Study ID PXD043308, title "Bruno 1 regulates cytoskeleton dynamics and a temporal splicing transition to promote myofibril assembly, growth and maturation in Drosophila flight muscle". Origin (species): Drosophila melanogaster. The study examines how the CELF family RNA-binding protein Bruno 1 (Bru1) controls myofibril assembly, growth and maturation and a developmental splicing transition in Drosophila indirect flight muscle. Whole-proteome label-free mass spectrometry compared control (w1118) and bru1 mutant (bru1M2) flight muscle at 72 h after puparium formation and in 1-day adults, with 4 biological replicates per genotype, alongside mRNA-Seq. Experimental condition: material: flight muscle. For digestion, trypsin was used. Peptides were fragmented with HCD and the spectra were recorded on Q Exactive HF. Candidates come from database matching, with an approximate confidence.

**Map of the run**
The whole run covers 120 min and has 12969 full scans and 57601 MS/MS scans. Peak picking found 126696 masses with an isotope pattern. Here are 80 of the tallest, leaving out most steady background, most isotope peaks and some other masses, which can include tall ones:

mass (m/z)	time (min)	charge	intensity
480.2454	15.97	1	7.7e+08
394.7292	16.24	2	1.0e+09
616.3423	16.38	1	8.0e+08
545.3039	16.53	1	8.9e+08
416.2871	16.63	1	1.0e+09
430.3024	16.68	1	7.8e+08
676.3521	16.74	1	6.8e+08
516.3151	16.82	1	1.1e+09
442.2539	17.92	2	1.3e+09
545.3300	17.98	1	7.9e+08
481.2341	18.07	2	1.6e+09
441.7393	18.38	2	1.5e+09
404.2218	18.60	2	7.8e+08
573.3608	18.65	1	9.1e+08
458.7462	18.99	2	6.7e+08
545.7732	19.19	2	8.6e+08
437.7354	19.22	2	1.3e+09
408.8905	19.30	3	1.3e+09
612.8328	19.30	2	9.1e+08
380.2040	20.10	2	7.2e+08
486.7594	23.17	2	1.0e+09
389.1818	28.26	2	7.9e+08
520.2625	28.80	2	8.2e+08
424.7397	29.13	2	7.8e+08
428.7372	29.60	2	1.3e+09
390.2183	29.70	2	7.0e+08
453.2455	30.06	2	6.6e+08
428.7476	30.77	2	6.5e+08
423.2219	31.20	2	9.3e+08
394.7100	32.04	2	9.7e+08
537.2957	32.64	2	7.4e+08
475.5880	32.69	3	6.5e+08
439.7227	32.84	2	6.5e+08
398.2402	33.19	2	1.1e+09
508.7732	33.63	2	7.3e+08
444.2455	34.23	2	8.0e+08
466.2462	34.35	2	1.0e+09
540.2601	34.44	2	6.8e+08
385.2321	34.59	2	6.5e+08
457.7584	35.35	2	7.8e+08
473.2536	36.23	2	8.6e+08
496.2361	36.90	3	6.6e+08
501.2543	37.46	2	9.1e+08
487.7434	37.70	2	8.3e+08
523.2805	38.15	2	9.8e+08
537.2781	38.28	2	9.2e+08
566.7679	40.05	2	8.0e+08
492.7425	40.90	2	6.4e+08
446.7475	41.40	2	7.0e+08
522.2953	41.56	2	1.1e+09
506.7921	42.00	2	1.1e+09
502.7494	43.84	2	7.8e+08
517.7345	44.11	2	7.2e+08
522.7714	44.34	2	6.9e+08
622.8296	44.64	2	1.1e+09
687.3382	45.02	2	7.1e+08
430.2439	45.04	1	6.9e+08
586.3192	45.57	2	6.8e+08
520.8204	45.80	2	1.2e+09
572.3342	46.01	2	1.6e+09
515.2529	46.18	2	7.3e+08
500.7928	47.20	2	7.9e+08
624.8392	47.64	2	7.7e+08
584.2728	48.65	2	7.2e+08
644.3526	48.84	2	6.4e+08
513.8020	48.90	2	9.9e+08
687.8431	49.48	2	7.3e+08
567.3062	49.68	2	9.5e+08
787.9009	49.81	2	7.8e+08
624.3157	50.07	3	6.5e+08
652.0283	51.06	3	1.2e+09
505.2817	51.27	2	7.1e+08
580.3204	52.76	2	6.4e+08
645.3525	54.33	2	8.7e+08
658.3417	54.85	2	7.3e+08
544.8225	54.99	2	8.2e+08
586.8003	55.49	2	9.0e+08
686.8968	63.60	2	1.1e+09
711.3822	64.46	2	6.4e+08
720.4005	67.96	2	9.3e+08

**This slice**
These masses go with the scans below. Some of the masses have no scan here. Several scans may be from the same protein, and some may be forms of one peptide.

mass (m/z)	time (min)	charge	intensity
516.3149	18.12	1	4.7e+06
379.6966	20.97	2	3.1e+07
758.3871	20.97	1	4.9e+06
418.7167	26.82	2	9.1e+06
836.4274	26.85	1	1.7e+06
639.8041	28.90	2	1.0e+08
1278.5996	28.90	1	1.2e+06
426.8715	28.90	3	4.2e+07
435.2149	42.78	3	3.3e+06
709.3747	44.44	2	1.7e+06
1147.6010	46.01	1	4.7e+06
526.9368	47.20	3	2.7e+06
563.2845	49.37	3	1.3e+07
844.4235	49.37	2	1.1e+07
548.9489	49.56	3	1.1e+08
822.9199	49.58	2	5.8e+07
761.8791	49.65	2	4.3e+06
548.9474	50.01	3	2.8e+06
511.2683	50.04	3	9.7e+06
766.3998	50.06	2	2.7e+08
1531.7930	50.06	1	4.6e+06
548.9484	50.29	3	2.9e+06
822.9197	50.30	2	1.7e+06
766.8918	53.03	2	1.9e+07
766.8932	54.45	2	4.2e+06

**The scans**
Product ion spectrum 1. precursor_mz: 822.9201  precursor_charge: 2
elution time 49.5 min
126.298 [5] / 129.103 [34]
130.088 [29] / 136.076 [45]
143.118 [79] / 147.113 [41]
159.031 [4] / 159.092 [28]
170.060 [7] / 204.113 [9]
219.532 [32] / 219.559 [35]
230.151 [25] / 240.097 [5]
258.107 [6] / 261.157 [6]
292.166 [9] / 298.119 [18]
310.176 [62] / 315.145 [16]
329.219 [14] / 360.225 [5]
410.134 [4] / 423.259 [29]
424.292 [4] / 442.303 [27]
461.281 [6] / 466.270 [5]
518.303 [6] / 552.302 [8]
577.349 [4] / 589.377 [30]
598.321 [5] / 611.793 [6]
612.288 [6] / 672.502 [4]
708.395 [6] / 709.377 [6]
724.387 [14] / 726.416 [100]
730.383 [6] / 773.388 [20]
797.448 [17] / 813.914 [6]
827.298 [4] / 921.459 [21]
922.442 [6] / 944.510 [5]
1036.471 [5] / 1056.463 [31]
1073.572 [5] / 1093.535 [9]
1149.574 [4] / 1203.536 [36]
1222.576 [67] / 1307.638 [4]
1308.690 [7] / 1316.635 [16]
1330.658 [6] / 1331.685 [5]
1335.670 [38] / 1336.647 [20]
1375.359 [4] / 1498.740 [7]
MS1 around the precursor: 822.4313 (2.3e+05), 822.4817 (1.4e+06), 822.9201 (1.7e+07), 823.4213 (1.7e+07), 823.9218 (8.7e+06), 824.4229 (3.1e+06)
Interpreted peaks: y1-18 (129.103), y1-17 (130.088), imm. Y (136.076), y1 (147.113), int SK[+14.0157] (230.151), y2-18 (292.166), y2 (310.176), b3 (329.219), y3 (423.259), b4-18 (424.292), b4 (442.303), y4 (552.302), b5 (589.377), b11^2 (611.793), y6 (724.387), y13^2 (773.388), precursor-18^2 (813.914), b8 (921.459), y9 (1056.463), b10 (1093.535), y10 (1203.536), b11 (1222.576), y11 (1316.635), b12 (1335.670), b13 (1498.740)
Best match: VSK[+14.0157]LFGC[+57.0215]DTAELYK
Posterior probability: 90%
From: Myosin heavy chain, muscle (Mhc, P05661)

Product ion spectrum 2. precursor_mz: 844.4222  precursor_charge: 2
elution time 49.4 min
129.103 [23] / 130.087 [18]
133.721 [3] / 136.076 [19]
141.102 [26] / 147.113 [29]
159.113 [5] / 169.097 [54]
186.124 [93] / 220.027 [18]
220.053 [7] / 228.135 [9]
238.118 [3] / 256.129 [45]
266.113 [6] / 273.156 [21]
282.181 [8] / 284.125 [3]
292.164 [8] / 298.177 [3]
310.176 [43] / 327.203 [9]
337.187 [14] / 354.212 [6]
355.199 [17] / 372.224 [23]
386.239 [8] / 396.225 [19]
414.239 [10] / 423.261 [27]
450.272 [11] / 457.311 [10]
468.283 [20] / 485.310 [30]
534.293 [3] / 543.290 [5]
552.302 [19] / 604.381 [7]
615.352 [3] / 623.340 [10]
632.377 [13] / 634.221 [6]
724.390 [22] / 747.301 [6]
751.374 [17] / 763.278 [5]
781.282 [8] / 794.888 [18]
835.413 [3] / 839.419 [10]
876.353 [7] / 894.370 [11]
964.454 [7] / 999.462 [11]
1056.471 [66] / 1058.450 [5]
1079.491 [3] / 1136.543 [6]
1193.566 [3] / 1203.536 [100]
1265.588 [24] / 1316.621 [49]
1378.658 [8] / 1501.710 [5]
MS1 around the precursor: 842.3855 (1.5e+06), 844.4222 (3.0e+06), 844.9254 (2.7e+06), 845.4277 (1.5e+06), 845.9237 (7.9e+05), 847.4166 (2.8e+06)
Relative to scan 1, the neutral mass is about 43.00 Da heavier. The peaks in common include that scan's y1, y2, y3, y4, y6, y9, y10 and y11. Shifted by that mass: scan 1's b3 to 372.224, b4 to 485.310, b5 to 632.377, b8 to 964.454, b10 to 1136.543.
Interpreted peaks: y1-18 (129.103), y1-17 (130.087), imm. Y (136.076), y1 (147.113), a2 (159.113), b2-18 (169.097), int SK[+57.0215] (273.156), y2-18 (292.164), y2 (310.176), b3-18 (354.212), b3-17 (355.199), b3 (372.224), int SK[+57.0215]L (386.239), y3 (423.261), a4 (457.311), b4-17 (468.283), b4 (485.310), y4-18 (534.293), y4 (552.302), a5 (604.381), b5-17 (615.352), y5 (623.340), b5 (632.377), y6 (724.390), y12^2 (751.374), y13^2 (794.888), precursor-18^2 (835.413), y7 (839.419), b8 (964.454), y9 (1056.471), b10 (1136.543), y10 (1203.536), b11 (1265.588), y11 (1316.621), b12 (1378.658)
Best match: VSK[+57.0215]LFGC[+57.0215]DTAELYK
Posterior probability: 90%
From: Myosin heavy chain, muscle (Mhc, P05661)

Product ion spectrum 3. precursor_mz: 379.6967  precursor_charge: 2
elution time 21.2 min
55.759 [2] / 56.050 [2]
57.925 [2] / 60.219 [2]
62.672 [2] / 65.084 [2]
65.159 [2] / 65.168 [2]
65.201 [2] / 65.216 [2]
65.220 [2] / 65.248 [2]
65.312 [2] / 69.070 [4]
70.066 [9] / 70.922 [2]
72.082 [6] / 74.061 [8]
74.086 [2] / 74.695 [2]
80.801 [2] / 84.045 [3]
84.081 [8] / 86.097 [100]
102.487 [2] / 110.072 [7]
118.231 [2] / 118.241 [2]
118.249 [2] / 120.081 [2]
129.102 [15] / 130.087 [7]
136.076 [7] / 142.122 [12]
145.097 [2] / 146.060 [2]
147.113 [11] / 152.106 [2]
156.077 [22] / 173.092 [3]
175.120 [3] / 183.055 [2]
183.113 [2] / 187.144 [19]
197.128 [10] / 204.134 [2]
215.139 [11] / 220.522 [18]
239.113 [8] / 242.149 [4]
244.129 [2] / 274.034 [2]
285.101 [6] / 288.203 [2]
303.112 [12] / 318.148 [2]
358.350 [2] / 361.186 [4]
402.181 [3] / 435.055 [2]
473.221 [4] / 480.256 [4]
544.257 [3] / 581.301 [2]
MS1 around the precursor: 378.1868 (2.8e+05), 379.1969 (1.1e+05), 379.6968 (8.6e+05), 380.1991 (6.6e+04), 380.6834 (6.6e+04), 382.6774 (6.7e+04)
Interpreted peaks: imm. V (72.082), imm. T (74.061), imm. L/I (86.097), imm. H (110.072), int TA-28 (145.097), y1 (156.077), int TA (173.092), a2 (187.144), b2-18 (197.128), b2 (215.139), y2-64 (239.113), int AAV (242.149), int TAA (244.129), y2-18 (285.101), y2 (303.112), int AVM[+15.9949] (318.148), y3 (402.181), y4 (473.221), y5-64 (480.256), y5 (544.257), y6-64 (581.301)
Best match: ITAAVM[+15.9949]H
Posterior probability: 99%
From: Myosin heavy chain, muscle (Mhc, P05661)

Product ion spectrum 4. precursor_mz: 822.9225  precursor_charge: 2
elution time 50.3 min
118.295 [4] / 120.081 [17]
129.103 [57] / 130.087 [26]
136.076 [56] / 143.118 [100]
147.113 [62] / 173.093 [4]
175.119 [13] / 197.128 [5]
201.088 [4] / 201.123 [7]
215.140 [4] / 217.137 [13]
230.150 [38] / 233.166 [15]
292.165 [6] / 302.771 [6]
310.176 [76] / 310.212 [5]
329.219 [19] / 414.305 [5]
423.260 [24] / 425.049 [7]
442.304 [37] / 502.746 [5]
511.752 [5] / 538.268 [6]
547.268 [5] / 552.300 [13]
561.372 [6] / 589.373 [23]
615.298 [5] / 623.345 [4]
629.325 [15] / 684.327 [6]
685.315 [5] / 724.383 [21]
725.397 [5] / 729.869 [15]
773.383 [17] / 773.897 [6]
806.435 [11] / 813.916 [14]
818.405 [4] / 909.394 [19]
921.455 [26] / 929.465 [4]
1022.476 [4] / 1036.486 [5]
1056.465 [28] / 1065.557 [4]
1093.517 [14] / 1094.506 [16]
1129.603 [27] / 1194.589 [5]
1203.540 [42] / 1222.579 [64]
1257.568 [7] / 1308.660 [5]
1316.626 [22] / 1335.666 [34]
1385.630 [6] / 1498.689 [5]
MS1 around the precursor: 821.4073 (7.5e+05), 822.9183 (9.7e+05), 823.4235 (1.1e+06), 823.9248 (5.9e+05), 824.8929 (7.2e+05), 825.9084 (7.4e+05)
Same precursor as scan 1. Recurring here: scan 1's y2, y3, y4, y6, y9, y10, y11 and y13^2.
Interpreted peaks: imm. F (120.081), y1-18 (129.103), y1-17 (130.087), imm. Y (136.076), y1 (147.113), int TA (173.093), int AE (201.088), int SK[+14.0157] (230.150), y2-18 (292.165), y2 (310.176), b3 (329.219), a4 (414.305), y3 (423.260), b4 (442.304), b9-18^2 (502.746), b9^2 (511.752), b10-18^2 (538.268), b10^2 (547.268), y4 (552.300), a5 (561.372), b5 (589.373), y5 (623.345), y6 (724.383), y12^2 (729.869), y13^2 (773.383), b7 (806.435), precursor-18^2 (813.916), b8 (921.455), y9 (1056.465), b10 (1093.517), a11 (1194.589), y10 (1203.540), b11 (1222.579), y11 (1316.626), b12 (1335.666)
Best match: VSK[+14.0157]LFGC[+57.0215]DTAELYK
Posterior probability: 90%
From: Myosin heavy chain, muscle (Mhc, P05661)

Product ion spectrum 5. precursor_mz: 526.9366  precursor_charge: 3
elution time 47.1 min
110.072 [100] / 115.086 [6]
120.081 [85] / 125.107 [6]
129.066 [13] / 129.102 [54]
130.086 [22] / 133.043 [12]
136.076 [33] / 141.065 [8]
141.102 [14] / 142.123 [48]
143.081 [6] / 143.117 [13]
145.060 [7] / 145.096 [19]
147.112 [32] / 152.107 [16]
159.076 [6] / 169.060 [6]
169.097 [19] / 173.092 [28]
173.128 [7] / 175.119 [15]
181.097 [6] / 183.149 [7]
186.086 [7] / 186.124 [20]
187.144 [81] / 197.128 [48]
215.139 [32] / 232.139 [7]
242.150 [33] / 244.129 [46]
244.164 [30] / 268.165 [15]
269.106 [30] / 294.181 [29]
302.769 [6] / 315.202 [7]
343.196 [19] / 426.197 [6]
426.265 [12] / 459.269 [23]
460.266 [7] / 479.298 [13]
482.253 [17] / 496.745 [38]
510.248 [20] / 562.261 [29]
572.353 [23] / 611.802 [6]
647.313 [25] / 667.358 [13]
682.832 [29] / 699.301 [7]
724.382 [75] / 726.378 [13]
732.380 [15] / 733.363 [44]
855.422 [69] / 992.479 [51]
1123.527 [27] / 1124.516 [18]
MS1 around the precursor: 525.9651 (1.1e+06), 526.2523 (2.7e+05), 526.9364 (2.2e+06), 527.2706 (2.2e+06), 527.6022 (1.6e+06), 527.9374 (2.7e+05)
Interpreted peaks: imm. H (110.072), int AA-28 (115.086), imm. F (120.081), y1-18 (129.102), y1-17 (130.086), int AA (143.081), int TA-28 (145.096), y1 (147.112), int TA (173.092), a2 (187.144), b2-18 (197.128), b2 (215.139), int AAV (242.150), int TAA (244.129), b3-18 (268.165), int MH (269.106), y2 (294.181), int TAAV (343.196), y3 (479.298), y8^2 (496.745), y9^2 (562.261), y10^2 (611.802), y11^2 (647.313), y5 (667.358), y12^2 (682.832), b7 (724.382), y13^2 (733.363), b8 (855.422), y8 (992.479), y9 (1123.527)
Best match: ITAAVMHMGGMK[+57.0215]FK
Posterior probability: 90%
From: Myosin heavy chain, muscle (Mhc, P05661)

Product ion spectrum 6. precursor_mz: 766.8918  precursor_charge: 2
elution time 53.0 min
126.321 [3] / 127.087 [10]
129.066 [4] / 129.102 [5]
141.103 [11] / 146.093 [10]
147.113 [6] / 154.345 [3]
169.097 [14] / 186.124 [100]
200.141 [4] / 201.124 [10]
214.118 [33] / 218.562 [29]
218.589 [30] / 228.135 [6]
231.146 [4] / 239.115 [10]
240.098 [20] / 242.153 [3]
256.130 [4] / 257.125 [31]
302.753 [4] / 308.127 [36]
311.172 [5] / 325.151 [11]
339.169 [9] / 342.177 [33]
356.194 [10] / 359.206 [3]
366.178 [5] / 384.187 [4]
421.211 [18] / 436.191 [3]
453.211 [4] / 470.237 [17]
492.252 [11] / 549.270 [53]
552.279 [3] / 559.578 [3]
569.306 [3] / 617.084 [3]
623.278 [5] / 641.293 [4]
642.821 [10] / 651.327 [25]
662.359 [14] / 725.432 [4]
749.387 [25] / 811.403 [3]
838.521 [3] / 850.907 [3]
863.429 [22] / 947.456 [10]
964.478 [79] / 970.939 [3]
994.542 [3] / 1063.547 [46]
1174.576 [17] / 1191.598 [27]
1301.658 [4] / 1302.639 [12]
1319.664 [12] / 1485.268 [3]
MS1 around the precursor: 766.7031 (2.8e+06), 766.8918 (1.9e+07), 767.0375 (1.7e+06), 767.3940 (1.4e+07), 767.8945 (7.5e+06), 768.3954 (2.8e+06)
Interpreted peaks: no assignments
Best match: not identified

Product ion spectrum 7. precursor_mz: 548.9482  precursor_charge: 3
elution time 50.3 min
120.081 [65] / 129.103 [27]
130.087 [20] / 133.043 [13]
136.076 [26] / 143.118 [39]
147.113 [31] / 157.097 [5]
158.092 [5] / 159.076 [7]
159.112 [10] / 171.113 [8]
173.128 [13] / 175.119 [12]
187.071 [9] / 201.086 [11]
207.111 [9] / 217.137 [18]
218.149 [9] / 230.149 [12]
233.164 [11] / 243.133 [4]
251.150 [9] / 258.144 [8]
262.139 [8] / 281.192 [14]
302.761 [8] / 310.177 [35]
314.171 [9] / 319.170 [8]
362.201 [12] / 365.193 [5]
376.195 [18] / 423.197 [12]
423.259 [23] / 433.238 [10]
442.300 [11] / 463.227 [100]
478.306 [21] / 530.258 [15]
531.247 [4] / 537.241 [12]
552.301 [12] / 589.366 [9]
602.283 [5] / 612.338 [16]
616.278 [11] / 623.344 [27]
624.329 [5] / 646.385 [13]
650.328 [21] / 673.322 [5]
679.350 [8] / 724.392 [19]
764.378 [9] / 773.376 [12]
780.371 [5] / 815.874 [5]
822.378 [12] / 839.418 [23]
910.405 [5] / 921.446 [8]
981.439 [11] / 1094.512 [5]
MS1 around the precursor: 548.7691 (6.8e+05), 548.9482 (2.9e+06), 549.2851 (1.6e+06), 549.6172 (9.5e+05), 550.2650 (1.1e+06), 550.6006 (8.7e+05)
Same neutral mass as scan 1, in a different charge state. Recurring here: scan 1's b5, b8, y1, y2, y3, y4, y6 and y13^2.
Interpreted peaks: imm. F (120.081), y1-18 (129.103), y1-17 (130.087), imm. C(cam) (133.043), imm. Y (136.076), y1 (147.113), a2 (159.112), int AE (201.086), int SK[+14.0157] (230.149), int EL (243.133), y2 (310.177), int AEL (314.171), y3 (423.259), b4 (442.300), y4 (552.301), b5 (589.366), y10^2 (602.283), y5 (623.344), b6 (646.385), y6 (724.392), y13-18^2 (764.378), y13^2 (773.376), y7-17 (822.378), y7 (839.418), b8 (921.446), y8-18 (981.439)
Best match: VSK[+14.0157]LFGC[+57.0215]DTAELYK
Posterior probability: 85%
From: Myosin heavy chain, muscle (Mhc, P05661)

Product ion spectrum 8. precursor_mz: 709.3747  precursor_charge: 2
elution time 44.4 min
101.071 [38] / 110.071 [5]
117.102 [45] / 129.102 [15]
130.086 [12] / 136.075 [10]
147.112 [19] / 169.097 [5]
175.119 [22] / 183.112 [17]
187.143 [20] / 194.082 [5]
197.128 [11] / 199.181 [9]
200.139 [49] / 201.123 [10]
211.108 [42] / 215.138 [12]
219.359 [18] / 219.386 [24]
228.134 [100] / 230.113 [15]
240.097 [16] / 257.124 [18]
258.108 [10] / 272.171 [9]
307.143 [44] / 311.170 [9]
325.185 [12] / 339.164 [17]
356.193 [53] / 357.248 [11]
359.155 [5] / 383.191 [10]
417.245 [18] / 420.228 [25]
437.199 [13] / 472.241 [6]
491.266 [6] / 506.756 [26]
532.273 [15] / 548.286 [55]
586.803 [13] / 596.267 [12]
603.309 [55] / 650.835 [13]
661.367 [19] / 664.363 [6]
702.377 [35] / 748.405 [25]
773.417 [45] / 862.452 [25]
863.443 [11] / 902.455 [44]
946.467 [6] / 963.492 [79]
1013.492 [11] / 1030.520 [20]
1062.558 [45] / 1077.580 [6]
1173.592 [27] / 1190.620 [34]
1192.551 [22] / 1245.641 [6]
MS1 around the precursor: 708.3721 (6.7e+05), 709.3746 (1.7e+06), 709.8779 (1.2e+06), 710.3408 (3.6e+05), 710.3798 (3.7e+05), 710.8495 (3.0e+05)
Interpreted peaks: imm. Q (101.071), y1-18 (129.102), y1-17 (130.086), y1 (147.112), int VT-18 (183.112), a2 (200.139), int VT (201.123), b2-17 (211.108), b2 (228.134), int QQ (257.124), y2 (307.143), b3-17 (339.164), b3 (356.193), y3 (420.228), y4 (491.266), y5 (548.286), y11-18^2 (586.803), y12-18^2 (650.835), y6 (661.367), y7 (748.405), y8 (862.452), y9-17 (946.467), y9 (963.492), y10 (1062.558), y11-17 (1173.592), y11 (1190.620)
Best match: VQQVTNSIGALC[+57.0215]K
Posterior probability: 99%
From: Myosin heavy chain, muscle (Mhc, P05661)

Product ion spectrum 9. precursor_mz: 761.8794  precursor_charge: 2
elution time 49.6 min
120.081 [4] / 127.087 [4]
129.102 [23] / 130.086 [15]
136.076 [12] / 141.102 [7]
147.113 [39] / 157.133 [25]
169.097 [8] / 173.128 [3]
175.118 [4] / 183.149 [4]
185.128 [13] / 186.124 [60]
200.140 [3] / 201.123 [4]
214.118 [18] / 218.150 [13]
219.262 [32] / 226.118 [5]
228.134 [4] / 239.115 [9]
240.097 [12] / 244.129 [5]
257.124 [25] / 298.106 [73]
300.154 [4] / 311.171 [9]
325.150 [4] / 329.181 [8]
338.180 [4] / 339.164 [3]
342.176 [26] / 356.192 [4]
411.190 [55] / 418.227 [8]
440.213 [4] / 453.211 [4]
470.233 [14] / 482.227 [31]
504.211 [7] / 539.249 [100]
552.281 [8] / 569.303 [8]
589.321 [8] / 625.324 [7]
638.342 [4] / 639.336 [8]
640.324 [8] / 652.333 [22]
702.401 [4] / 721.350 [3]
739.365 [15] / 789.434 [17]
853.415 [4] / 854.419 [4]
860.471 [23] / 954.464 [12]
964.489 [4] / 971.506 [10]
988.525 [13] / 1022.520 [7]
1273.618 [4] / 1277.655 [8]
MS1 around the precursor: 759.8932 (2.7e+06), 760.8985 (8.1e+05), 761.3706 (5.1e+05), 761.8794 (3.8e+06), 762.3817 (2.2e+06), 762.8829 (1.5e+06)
Interpreted peaks: y1-18 (129.102), y1-17 (130.086), y1 (147.113), int AL-28 (157.133), int VT-28 (173.128), int AL (185.128), a2 (186.124), int VQ-28 (200.140), int VT (201.123), b2 (214.118), int VQ (228.134), int QQ (257.124), y2 (298.106), int QVT-18 (311.171), b3-17 (325.150), int QVT (329.181), b3 (342.176), int VQQ (356.192), y3 (411.190), b4-17 (453.211), b4 (470.233), y4 (482.227), y5 (539.249), b5-17 (552.281), b5 (569.303), y6 (652.333), y7-18 (721.350), y7 (739.365)
Best match: NVQQVTNSIGALC[+47.9847]K
Posterior probability: 85%
From: Myosin heavy chain, muscle (Mhc, P05661)

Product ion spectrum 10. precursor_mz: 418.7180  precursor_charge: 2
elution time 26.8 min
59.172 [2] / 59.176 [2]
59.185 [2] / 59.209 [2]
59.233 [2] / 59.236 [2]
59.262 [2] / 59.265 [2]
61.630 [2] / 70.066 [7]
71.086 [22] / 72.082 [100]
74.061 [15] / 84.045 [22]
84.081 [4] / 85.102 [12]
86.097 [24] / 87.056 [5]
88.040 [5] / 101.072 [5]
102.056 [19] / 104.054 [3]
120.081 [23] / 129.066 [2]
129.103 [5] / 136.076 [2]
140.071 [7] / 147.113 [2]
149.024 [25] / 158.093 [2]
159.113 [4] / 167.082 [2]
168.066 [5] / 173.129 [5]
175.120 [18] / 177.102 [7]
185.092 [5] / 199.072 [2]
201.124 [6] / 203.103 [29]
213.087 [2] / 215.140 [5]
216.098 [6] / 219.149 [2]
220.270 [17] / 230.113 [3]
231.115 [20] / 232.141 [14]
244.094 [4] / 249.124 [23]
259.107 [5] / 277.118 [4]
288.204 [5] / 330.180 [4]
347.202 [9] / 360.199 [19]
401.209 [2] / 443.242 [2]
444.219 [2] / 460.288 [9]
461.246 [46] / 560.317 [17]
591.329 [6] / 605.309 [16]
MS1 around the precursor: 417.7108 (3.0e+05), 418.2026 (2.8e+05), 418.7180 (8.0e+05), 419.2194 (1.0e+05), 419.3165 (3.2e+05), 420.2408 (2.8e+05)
Interpreted peaks: imm. V (72.082), imm. T (74.061), imm. E-18 (84.045), imm. Q (101.072), a1 (102.056), imm. F (120.081), y1-17 (158.093), int VT-28 (173.129), y1 (175.120), int VT (201.124), int TQ (230.113), y2 (232.141), a2 (249.124), b2-18 (259.107), b2 (277.118), y3 (360.199), y4-18 (443.242), y4-17 (444.219), y4 (461.246), y5 (560.317)
Best match: EFVTQGR
Posterior probability: 99%
From: Myosin heavy chain, muscle (Mhc, P05661)

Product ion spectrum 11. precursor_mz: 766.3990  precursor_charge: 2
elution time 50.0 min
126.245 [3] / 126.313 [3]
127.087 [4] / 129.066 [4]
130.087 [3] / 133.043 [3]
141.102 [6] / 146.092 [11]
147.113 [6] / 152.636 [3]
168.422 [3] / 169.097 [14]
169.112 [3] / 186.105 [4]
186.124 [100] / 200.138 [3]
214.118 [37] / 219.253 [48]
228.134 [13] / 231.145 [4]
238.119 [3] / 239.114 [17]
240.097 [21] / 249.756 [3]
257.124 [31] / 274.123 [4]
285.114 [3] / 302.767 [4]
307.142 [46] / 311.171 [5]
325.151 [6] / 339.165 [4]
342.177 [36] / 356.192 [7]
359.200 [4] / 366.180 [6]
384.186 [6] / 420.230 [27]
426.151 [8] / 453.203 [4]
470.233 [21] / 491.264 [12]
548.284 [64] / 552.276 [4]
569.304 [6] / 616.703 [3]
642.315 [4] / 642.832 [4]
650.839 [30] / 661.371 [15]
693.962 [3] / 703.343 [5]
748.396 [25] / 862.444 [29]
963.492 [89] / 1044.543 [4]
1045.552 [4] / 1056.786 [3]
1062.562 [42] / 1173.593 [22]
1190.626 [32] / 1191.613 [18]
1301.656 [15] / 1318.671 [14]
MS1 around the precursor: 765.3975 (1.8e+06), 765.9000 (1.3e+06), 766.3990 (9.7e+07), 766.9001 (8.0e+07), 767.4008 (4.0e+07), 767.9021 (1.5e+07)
Relative to scan 9, the neutral mass is about 9.04 Da heavier. The peaks in common include scan 9's b2, b3, b4, b5 and y1. Shifted by that mass: scan 9's y2 to 307.142, y3 to 420.230, y4 to 491.264, y5 to 548.284, y6 to 661.371.
Interpreted peaks: int GA (129.066), y1-17 (130.087), imm. C(cam) (133.043), y1 (147.113), a2 (186.124), int VQ-28 (200.138), b2 (214.118), int VQ (228.134), int QQ (257.124), int LC[+57.0215] (274.123), y2 (307.142), b3-17 (325.151), b3 (342.177), int VQQ (356.192), y3 (420.230), b4-17 (453.203), b4 (470.233), y4 (491.264), y5 (548.284), b5-17 (552.276), b5 (569.304), y12-18^2 (650.839), y6 (661.371), y7 (748.396), y8 (862.444), y9 (963.492), y10-18 (1044.543), y10-18 13C (1045.552), y10 (1062.562), y11-17 (1173.593), y11 (1190.626), y12-17 (1301.656), y12 (1318.671)
Best match: NVQQVTNSIGALC[+57.0215]K
Posterior probability: 99%
From: Myosin heavy chain, muscle (Mhc, P05661)

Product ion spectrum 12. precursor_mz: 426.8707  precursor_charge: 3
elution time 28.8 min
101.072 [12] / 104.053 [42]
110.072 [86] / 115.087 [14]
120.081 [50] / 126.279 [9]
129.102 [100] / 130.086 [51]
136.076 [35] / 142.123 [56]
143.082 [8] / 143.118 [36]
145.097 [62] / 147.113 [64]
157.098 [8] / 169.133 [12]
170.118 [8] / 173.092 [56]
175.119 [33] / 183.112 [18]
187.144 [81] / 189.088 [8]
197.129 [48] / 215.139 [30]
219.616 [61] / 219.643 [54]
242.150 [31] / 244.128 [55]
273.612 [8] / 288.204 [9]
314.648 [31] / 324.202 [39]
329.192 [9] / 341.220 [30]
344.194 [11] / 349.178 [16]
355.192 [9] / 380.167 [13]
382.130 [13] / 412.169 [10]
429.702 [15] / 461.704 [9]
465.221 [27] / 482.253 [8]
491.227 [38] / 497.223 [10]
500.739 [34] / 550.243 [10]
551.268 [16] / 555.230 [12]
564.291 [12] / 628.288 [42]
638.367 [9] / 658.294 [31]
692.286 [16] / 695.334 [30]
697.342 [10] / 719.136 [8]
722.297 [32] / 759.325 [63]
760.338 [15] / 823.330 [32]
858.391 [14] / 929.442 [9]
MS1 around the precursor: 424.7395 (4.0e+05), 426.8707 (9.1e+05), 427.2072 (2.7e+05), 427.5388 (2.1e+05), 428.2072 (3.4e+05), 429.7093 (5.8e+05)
Against scan 5, this peptide measures about 300.20 Da lighter. The peaks in common include that scan's b2 and y1. Moved by the same mass, divided by the ion's charge: scan 5's y8 to 692.286 (y6 here), y9 to 823.330 (y7 here), y9^2 to 412.169 (y7^2 here), y10^2 to 461.704 (y8^2 here), y11^2 to 497.223 (y9^2 here).
Interpreted peaks: imm. M (104.053), imm. H (110.072), y1-18 (129.102), y1-17 (130.086), y1 (147.113), a2 (187.144), b2-18 (197.129), b2 (215.139), int AAV (242.150), y4-64 (344.194), y7-64^2 (380.167), y7^2 (412.169), y8-64^2 (429.702), y8^2 (461.704), y9-64^2 (465.221), y5-64 (491.227), y9^2 (497.223), y5 (555.230), y6-64 (628.288), y6 (692.286), y7 (823.330), y9-64 (929.442)
Best match: ITAAVMHM[+15.9949]GGM[+15.9949]K
Posterior probability: 98%
From: Myosin heavy chain, muscle (Mhc, P05661)

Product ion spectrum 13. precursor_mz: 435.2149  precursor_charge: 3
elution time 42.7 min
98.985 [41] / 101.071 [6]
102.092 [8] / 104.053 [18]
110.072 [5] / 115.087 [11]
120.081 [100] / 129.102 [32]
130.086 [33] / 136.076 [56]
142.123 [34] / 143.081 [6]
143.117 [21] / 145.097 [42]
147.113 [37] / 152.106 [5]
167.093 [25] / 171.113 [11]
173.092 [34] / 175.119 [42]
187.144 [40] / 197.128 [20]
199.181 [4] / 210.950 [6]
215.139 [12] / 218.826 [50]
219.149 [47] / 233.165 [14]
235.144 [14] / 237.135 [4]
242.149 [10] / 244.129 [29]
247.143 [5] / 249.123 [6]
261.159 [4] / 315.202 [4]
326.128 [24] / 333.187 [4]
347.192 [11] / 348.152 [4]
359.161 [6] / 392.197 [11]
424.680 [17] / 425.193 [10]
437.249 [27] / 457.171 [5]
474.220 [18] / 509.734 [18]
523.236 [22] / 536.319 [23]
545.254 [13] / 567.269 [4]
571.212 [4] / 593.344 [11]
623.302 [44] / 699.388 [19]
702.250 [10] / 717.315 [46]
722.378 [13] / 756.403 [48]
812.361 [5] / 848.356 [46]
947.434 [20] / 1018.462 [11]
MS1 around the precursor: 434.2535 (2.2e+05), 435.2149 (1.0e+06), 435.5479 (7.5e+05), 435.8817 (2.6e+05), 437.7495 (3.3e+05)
Relative to scan 12, the neutral mass is about 25.03 Da heavier. Shared peaks include that scan's b2 and y1. Moved by the same mass, divided by the ion's charge: scan 12's y6 to 717.315, y7 to 848.356, y7^2 to 424.680, y8^2 to 474.220, y9^2 to 509.734.
Interpreted peaks: imm. M (104.053), imm. H (110.072), y1-18 (129.102), y1-17 (130.086), y1 (147.113), a2 (187.144), b2-18 (197.128), b2 (215.139), int AAV (242.149), int TAA (244.129), y6^2 (359.161), y4 (392.197), y7^2 (424.680), int VMH[+57.0215] (425.193), int MH[+57.0215]M (457.171), y8^2 (474.220), y9^2 (509.734), y5 (523.236), y10^2 (545.254), y6 (717.315), y7 (848.356), y8 (947.434), y9 (1018.462)
Best match: ITAAVMH[+57.0215]MGGMK
Posterior probability: 90%
From: Myosin heavy chain, muscle (Mhc, P05661)

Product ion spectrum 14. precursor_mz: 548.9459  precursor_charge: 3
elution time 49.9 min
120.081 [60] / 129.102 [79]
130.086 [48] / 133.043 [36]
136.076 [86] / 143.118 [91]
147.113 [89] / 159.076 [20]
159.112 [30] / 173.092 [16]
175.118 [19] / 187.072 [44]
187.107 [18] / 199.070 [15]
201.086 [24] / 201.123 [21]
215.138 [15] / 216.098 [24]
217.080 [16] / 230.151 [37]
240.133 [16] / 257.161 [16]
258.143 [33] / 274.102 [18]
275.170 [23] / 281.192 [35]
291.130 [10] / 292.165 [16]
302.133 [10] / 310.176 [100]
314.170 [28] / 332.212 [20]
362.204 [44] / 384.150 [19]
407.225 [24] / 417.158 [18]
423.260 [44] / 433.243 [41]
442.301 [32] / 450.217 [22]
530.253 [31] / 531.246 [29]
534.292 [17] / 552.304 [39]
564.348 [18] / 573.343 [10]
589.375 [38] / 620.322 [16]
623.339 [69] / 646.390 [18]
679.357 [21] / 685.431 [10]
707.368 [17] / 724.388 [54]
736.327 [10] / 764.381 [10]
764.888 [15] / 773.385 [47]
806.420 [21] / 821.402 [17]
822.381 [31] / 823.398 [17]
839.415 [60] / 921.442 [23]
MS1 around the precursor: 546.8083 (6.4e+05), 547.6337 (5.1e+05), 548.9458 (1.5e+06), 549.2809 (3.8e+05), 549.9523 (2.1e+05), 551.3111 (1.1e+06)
The same precursor as scan 7 and at about the same time. The peaks in common include scan 7's y1, y2, y3, y4, y5, y6, y7 and y13^2.
Interpreted peaks: imm. F (120.081), y1-18 (129.102), y1-17 (130.086), imm. C(cam) (133.043), imm. Y (136.076), y1 (147.113), a2 (159.112), int TA (173.092), b2 (187.107), int DT-18 (199.070), int AE (201.086), int DT (217.080), int SK[+14.0157] (230.151), y2-18 (292.165), int TAE (302.133), y2 (310.176), int AEL (314.170), int DTAE (417.158), y3 (423.260), b4 (442.301), y4-18 (534.292), y4 (552.304), b5 (589.375), y5 (623.339), b6 (646.390), y6-17 (707.368), y6 (724.388), y13-18^2 (764.381), y13-18^2 13C (764.888), y13^2 (773.385), b7 (806.420), y7-18 (821.402), y7-17 (822.381), y7 (839.415), b8 (921.442)
Best match: VSK[+14.0157]LFGC[+57.0215]DTAELYK
Posterior probability: 85%
From: Myosin heavy chain, muscle (Mhc, P05661)

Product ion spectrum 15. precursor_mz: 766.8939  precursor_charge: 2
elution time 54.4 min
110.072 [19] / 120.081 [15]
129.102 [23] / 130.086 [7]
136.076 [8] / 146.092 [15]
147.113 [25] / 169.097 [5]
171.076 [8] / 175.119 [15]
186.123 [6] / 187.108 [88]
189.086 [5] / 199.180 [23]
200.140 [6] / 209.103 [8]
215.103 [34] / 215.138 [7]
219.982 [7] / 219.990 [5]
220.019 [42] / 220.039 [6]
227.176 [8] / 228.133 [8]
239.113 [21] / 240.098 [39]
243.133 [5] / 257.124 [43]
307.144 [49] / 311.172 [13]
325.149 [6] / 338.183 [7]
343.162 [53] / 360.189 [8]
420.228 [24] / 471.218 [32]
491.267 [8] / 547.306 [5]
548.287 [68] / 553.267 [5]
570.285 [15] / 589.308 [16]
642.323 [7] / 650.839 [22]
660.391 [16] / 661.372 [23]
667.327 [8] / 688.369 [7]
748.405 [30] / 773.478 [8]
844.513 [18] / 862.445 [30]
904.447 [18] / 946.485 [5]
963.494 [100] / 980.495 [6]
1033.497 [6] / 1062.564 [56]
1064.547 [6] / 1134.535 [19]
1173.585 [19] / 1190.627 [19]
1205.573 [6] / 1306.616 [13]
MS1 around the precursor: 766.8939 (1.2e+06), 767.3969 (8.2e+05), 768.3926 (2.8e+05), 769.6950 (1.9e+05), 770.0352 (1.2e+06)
Relative to scan 11, the neutral mass is about 0.99 Da heavier. The peaks in common include scan 11's y4, y5, y6, y7, y8, y9, y10 and y11. Moved by the same mass: that scan's b2 to 215.103, b3 to 343.162, b4 to 471.218, b5 to 570.285.
Interpreted peaks: y1-18 (129.102), y1-17 (130.086), y1 (147.113), a2 (187.108), int VQ-28 (200.140), b2 (215.103), int VQ (228.133), int QQ (257.124), y2 (307.144), b3-18 (325.149), b3 (343.162), y3 (420.228), b4 (471.218), y4 (491.267), y5 (548.287), b5-17 (553.267), b5 (570.285), y12-18^2 (650.839), y6 (661.372), y7 (748.405), y8 (862.445), y9 (963.494), y10 (1062.564), y11-17 (1173.585), y11 (1190.627)
Best match: N[+0.9840]VQQVTNSIGALC[+57.0215]K
Posterior probability: 98%
From: Myosin heavy chain, muscle (Mhc, P05661)

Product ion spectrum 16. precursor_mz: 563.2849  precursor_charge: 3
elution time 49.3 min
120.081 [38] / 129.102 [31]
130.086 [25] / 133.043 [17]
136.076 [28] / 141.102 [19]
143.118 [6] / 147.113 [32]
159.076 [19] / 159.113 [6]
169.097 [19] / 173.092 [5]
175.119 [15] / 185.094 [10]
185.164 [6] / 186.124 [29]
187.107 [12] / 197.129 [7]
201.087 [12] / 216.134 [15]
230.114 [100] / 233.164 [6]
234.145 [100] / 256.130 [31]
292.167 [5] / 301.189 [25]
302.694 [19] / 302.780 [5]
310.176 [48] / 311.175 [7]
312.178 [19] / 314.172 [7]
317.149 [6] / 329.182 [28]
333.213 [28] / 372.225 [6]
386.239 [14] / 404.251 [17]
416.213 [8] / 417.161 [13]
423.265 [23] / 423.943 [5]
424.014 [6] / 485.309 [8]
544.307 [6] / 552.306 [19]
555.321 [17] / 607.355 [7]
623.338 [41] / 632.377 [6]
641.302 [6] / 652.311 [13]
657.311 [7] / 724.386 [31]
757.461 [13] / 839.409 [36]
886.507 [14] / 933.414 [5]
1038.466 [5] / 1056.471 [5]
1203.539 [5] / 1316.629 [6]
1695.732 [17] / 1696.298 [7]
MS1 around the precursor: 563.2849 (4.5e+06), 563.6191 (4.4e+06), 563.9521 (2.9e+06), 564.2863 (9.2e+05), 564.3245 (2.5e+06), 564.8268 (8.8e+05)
The same neutral mass as scan 2, in a different charge state and at about the same time. Recurring here: that scan's y3, y4, y5, y6, y7, y9, y10 and y11.
Interpreted peaks: imm. F (120.081), y1-18 (129.102), y1-17 (130.086), imm. C(cam) (133.043), imm. Y (136.076), y1 (147.113), a2 (159.113), b2-18 (169.097), b2 (187.107), y2-18 (292.167), y2 (310.176), y5^2 (312.178), int AEL (314.172), b3 (372.225), int SK[+57.0215]L (386.239), b7-18^2 (416.213), int DTAE (417.161), y3 (423.265), b4 (485.309), y4 (552.306), y5 (623.338), b5 (632.377), y6 (724.386), y7 (839.409), y9-18 (1038.466), y9 (1056.471), y10 (1203.539), y11 (1316.629)
Best match: VSK[+57.0215]LFGC[+57.0215]DTAELYK
Posterior probability: 90%
From: Myosin heavy chain, muscle (Mhc, P05661)

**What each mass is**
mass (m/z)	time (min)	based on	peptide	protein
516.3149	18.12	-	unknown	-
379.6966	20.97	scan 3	ITAAVM[+15.9949]H	Mhc
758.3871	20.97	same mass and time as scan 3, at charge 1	ITAAVM[+15.9949]H	Mhc
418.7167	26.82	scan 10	EFVTQGR	Mhc
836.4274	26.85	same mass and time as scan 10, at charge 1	EFVTQGR	Mhc
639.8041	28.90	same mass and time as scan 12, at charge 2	ITAAVMHM[+15.9949]GGM[+15.9949]K	Mhc
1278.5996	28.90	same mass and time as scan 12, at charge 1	ITAAVMHM[+15.9949]GGM[+15.9949]K	Mhc
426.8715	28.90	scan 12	ITAAVMHM[+15.9949]GGM[+15.9949]K	Mhc
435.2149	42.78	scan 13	ITAAVMH[+57.0215]MGGMK	Mhc
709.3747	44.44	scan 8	VQQVTNSIGALC[+57.0215]K	Mhc
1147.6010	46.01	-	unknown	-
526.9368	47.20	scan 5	ITAAVMHMGGMK[+57.0215]FK	Mhc
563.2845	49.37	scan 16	VSK[+57.0215]LFGC[+57.0215]DTAELYK	Mhc
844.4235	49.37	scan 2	VSK[+57.0215]LFGC[+57.0215]DTAELYK	Mhc
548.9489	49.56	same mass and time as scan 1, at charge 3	VSK[+14.0157]LFGC[+57.0215]DTAELYK	Mhc
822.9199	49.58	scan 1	VSK[+14.0157]LFGC[+57.0215]DTAELYK	Mhc
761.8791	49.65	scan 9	NVQQVTNSIGALC[+47.9847]K	Mhc
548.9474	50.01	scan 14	VSK[+14.0157]LFGC[+57.0215]DTAELYK	Mhc
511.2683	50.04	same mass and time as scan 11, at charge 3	NVQQVTNSIGALC[+57.0215]K	Mhc
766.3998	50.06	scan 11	NVQQVTNSIGALC[+57.0215]K	Mhc
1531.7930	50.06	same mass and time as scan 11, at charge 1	NVQQVTNSIGALC[+57.0215]K	Mhc
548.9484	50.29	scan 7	VSK[+14.0157]LFGC[+57.0215]DTAELYK	Mhc
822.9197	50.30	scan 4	VSK[+14.0157]LFGC[+57.0215]DTAELYK	Mhc
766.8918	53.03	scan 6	unknown	-
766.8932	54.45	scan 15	N[+0.9840]VQQVTNSIGALC[+57.0215]K	Mhc

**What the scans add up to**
- Scans 1, 2, 3, 4, 5, 7, 8, 9, 10, 11, 12, 13, 14, 15 and 16: 7 peptides of Myosin heavy chain, muscle (Mhc, P05661). These scans cover residues 351-364, 383-396 and 408-428 of its 1962 residues.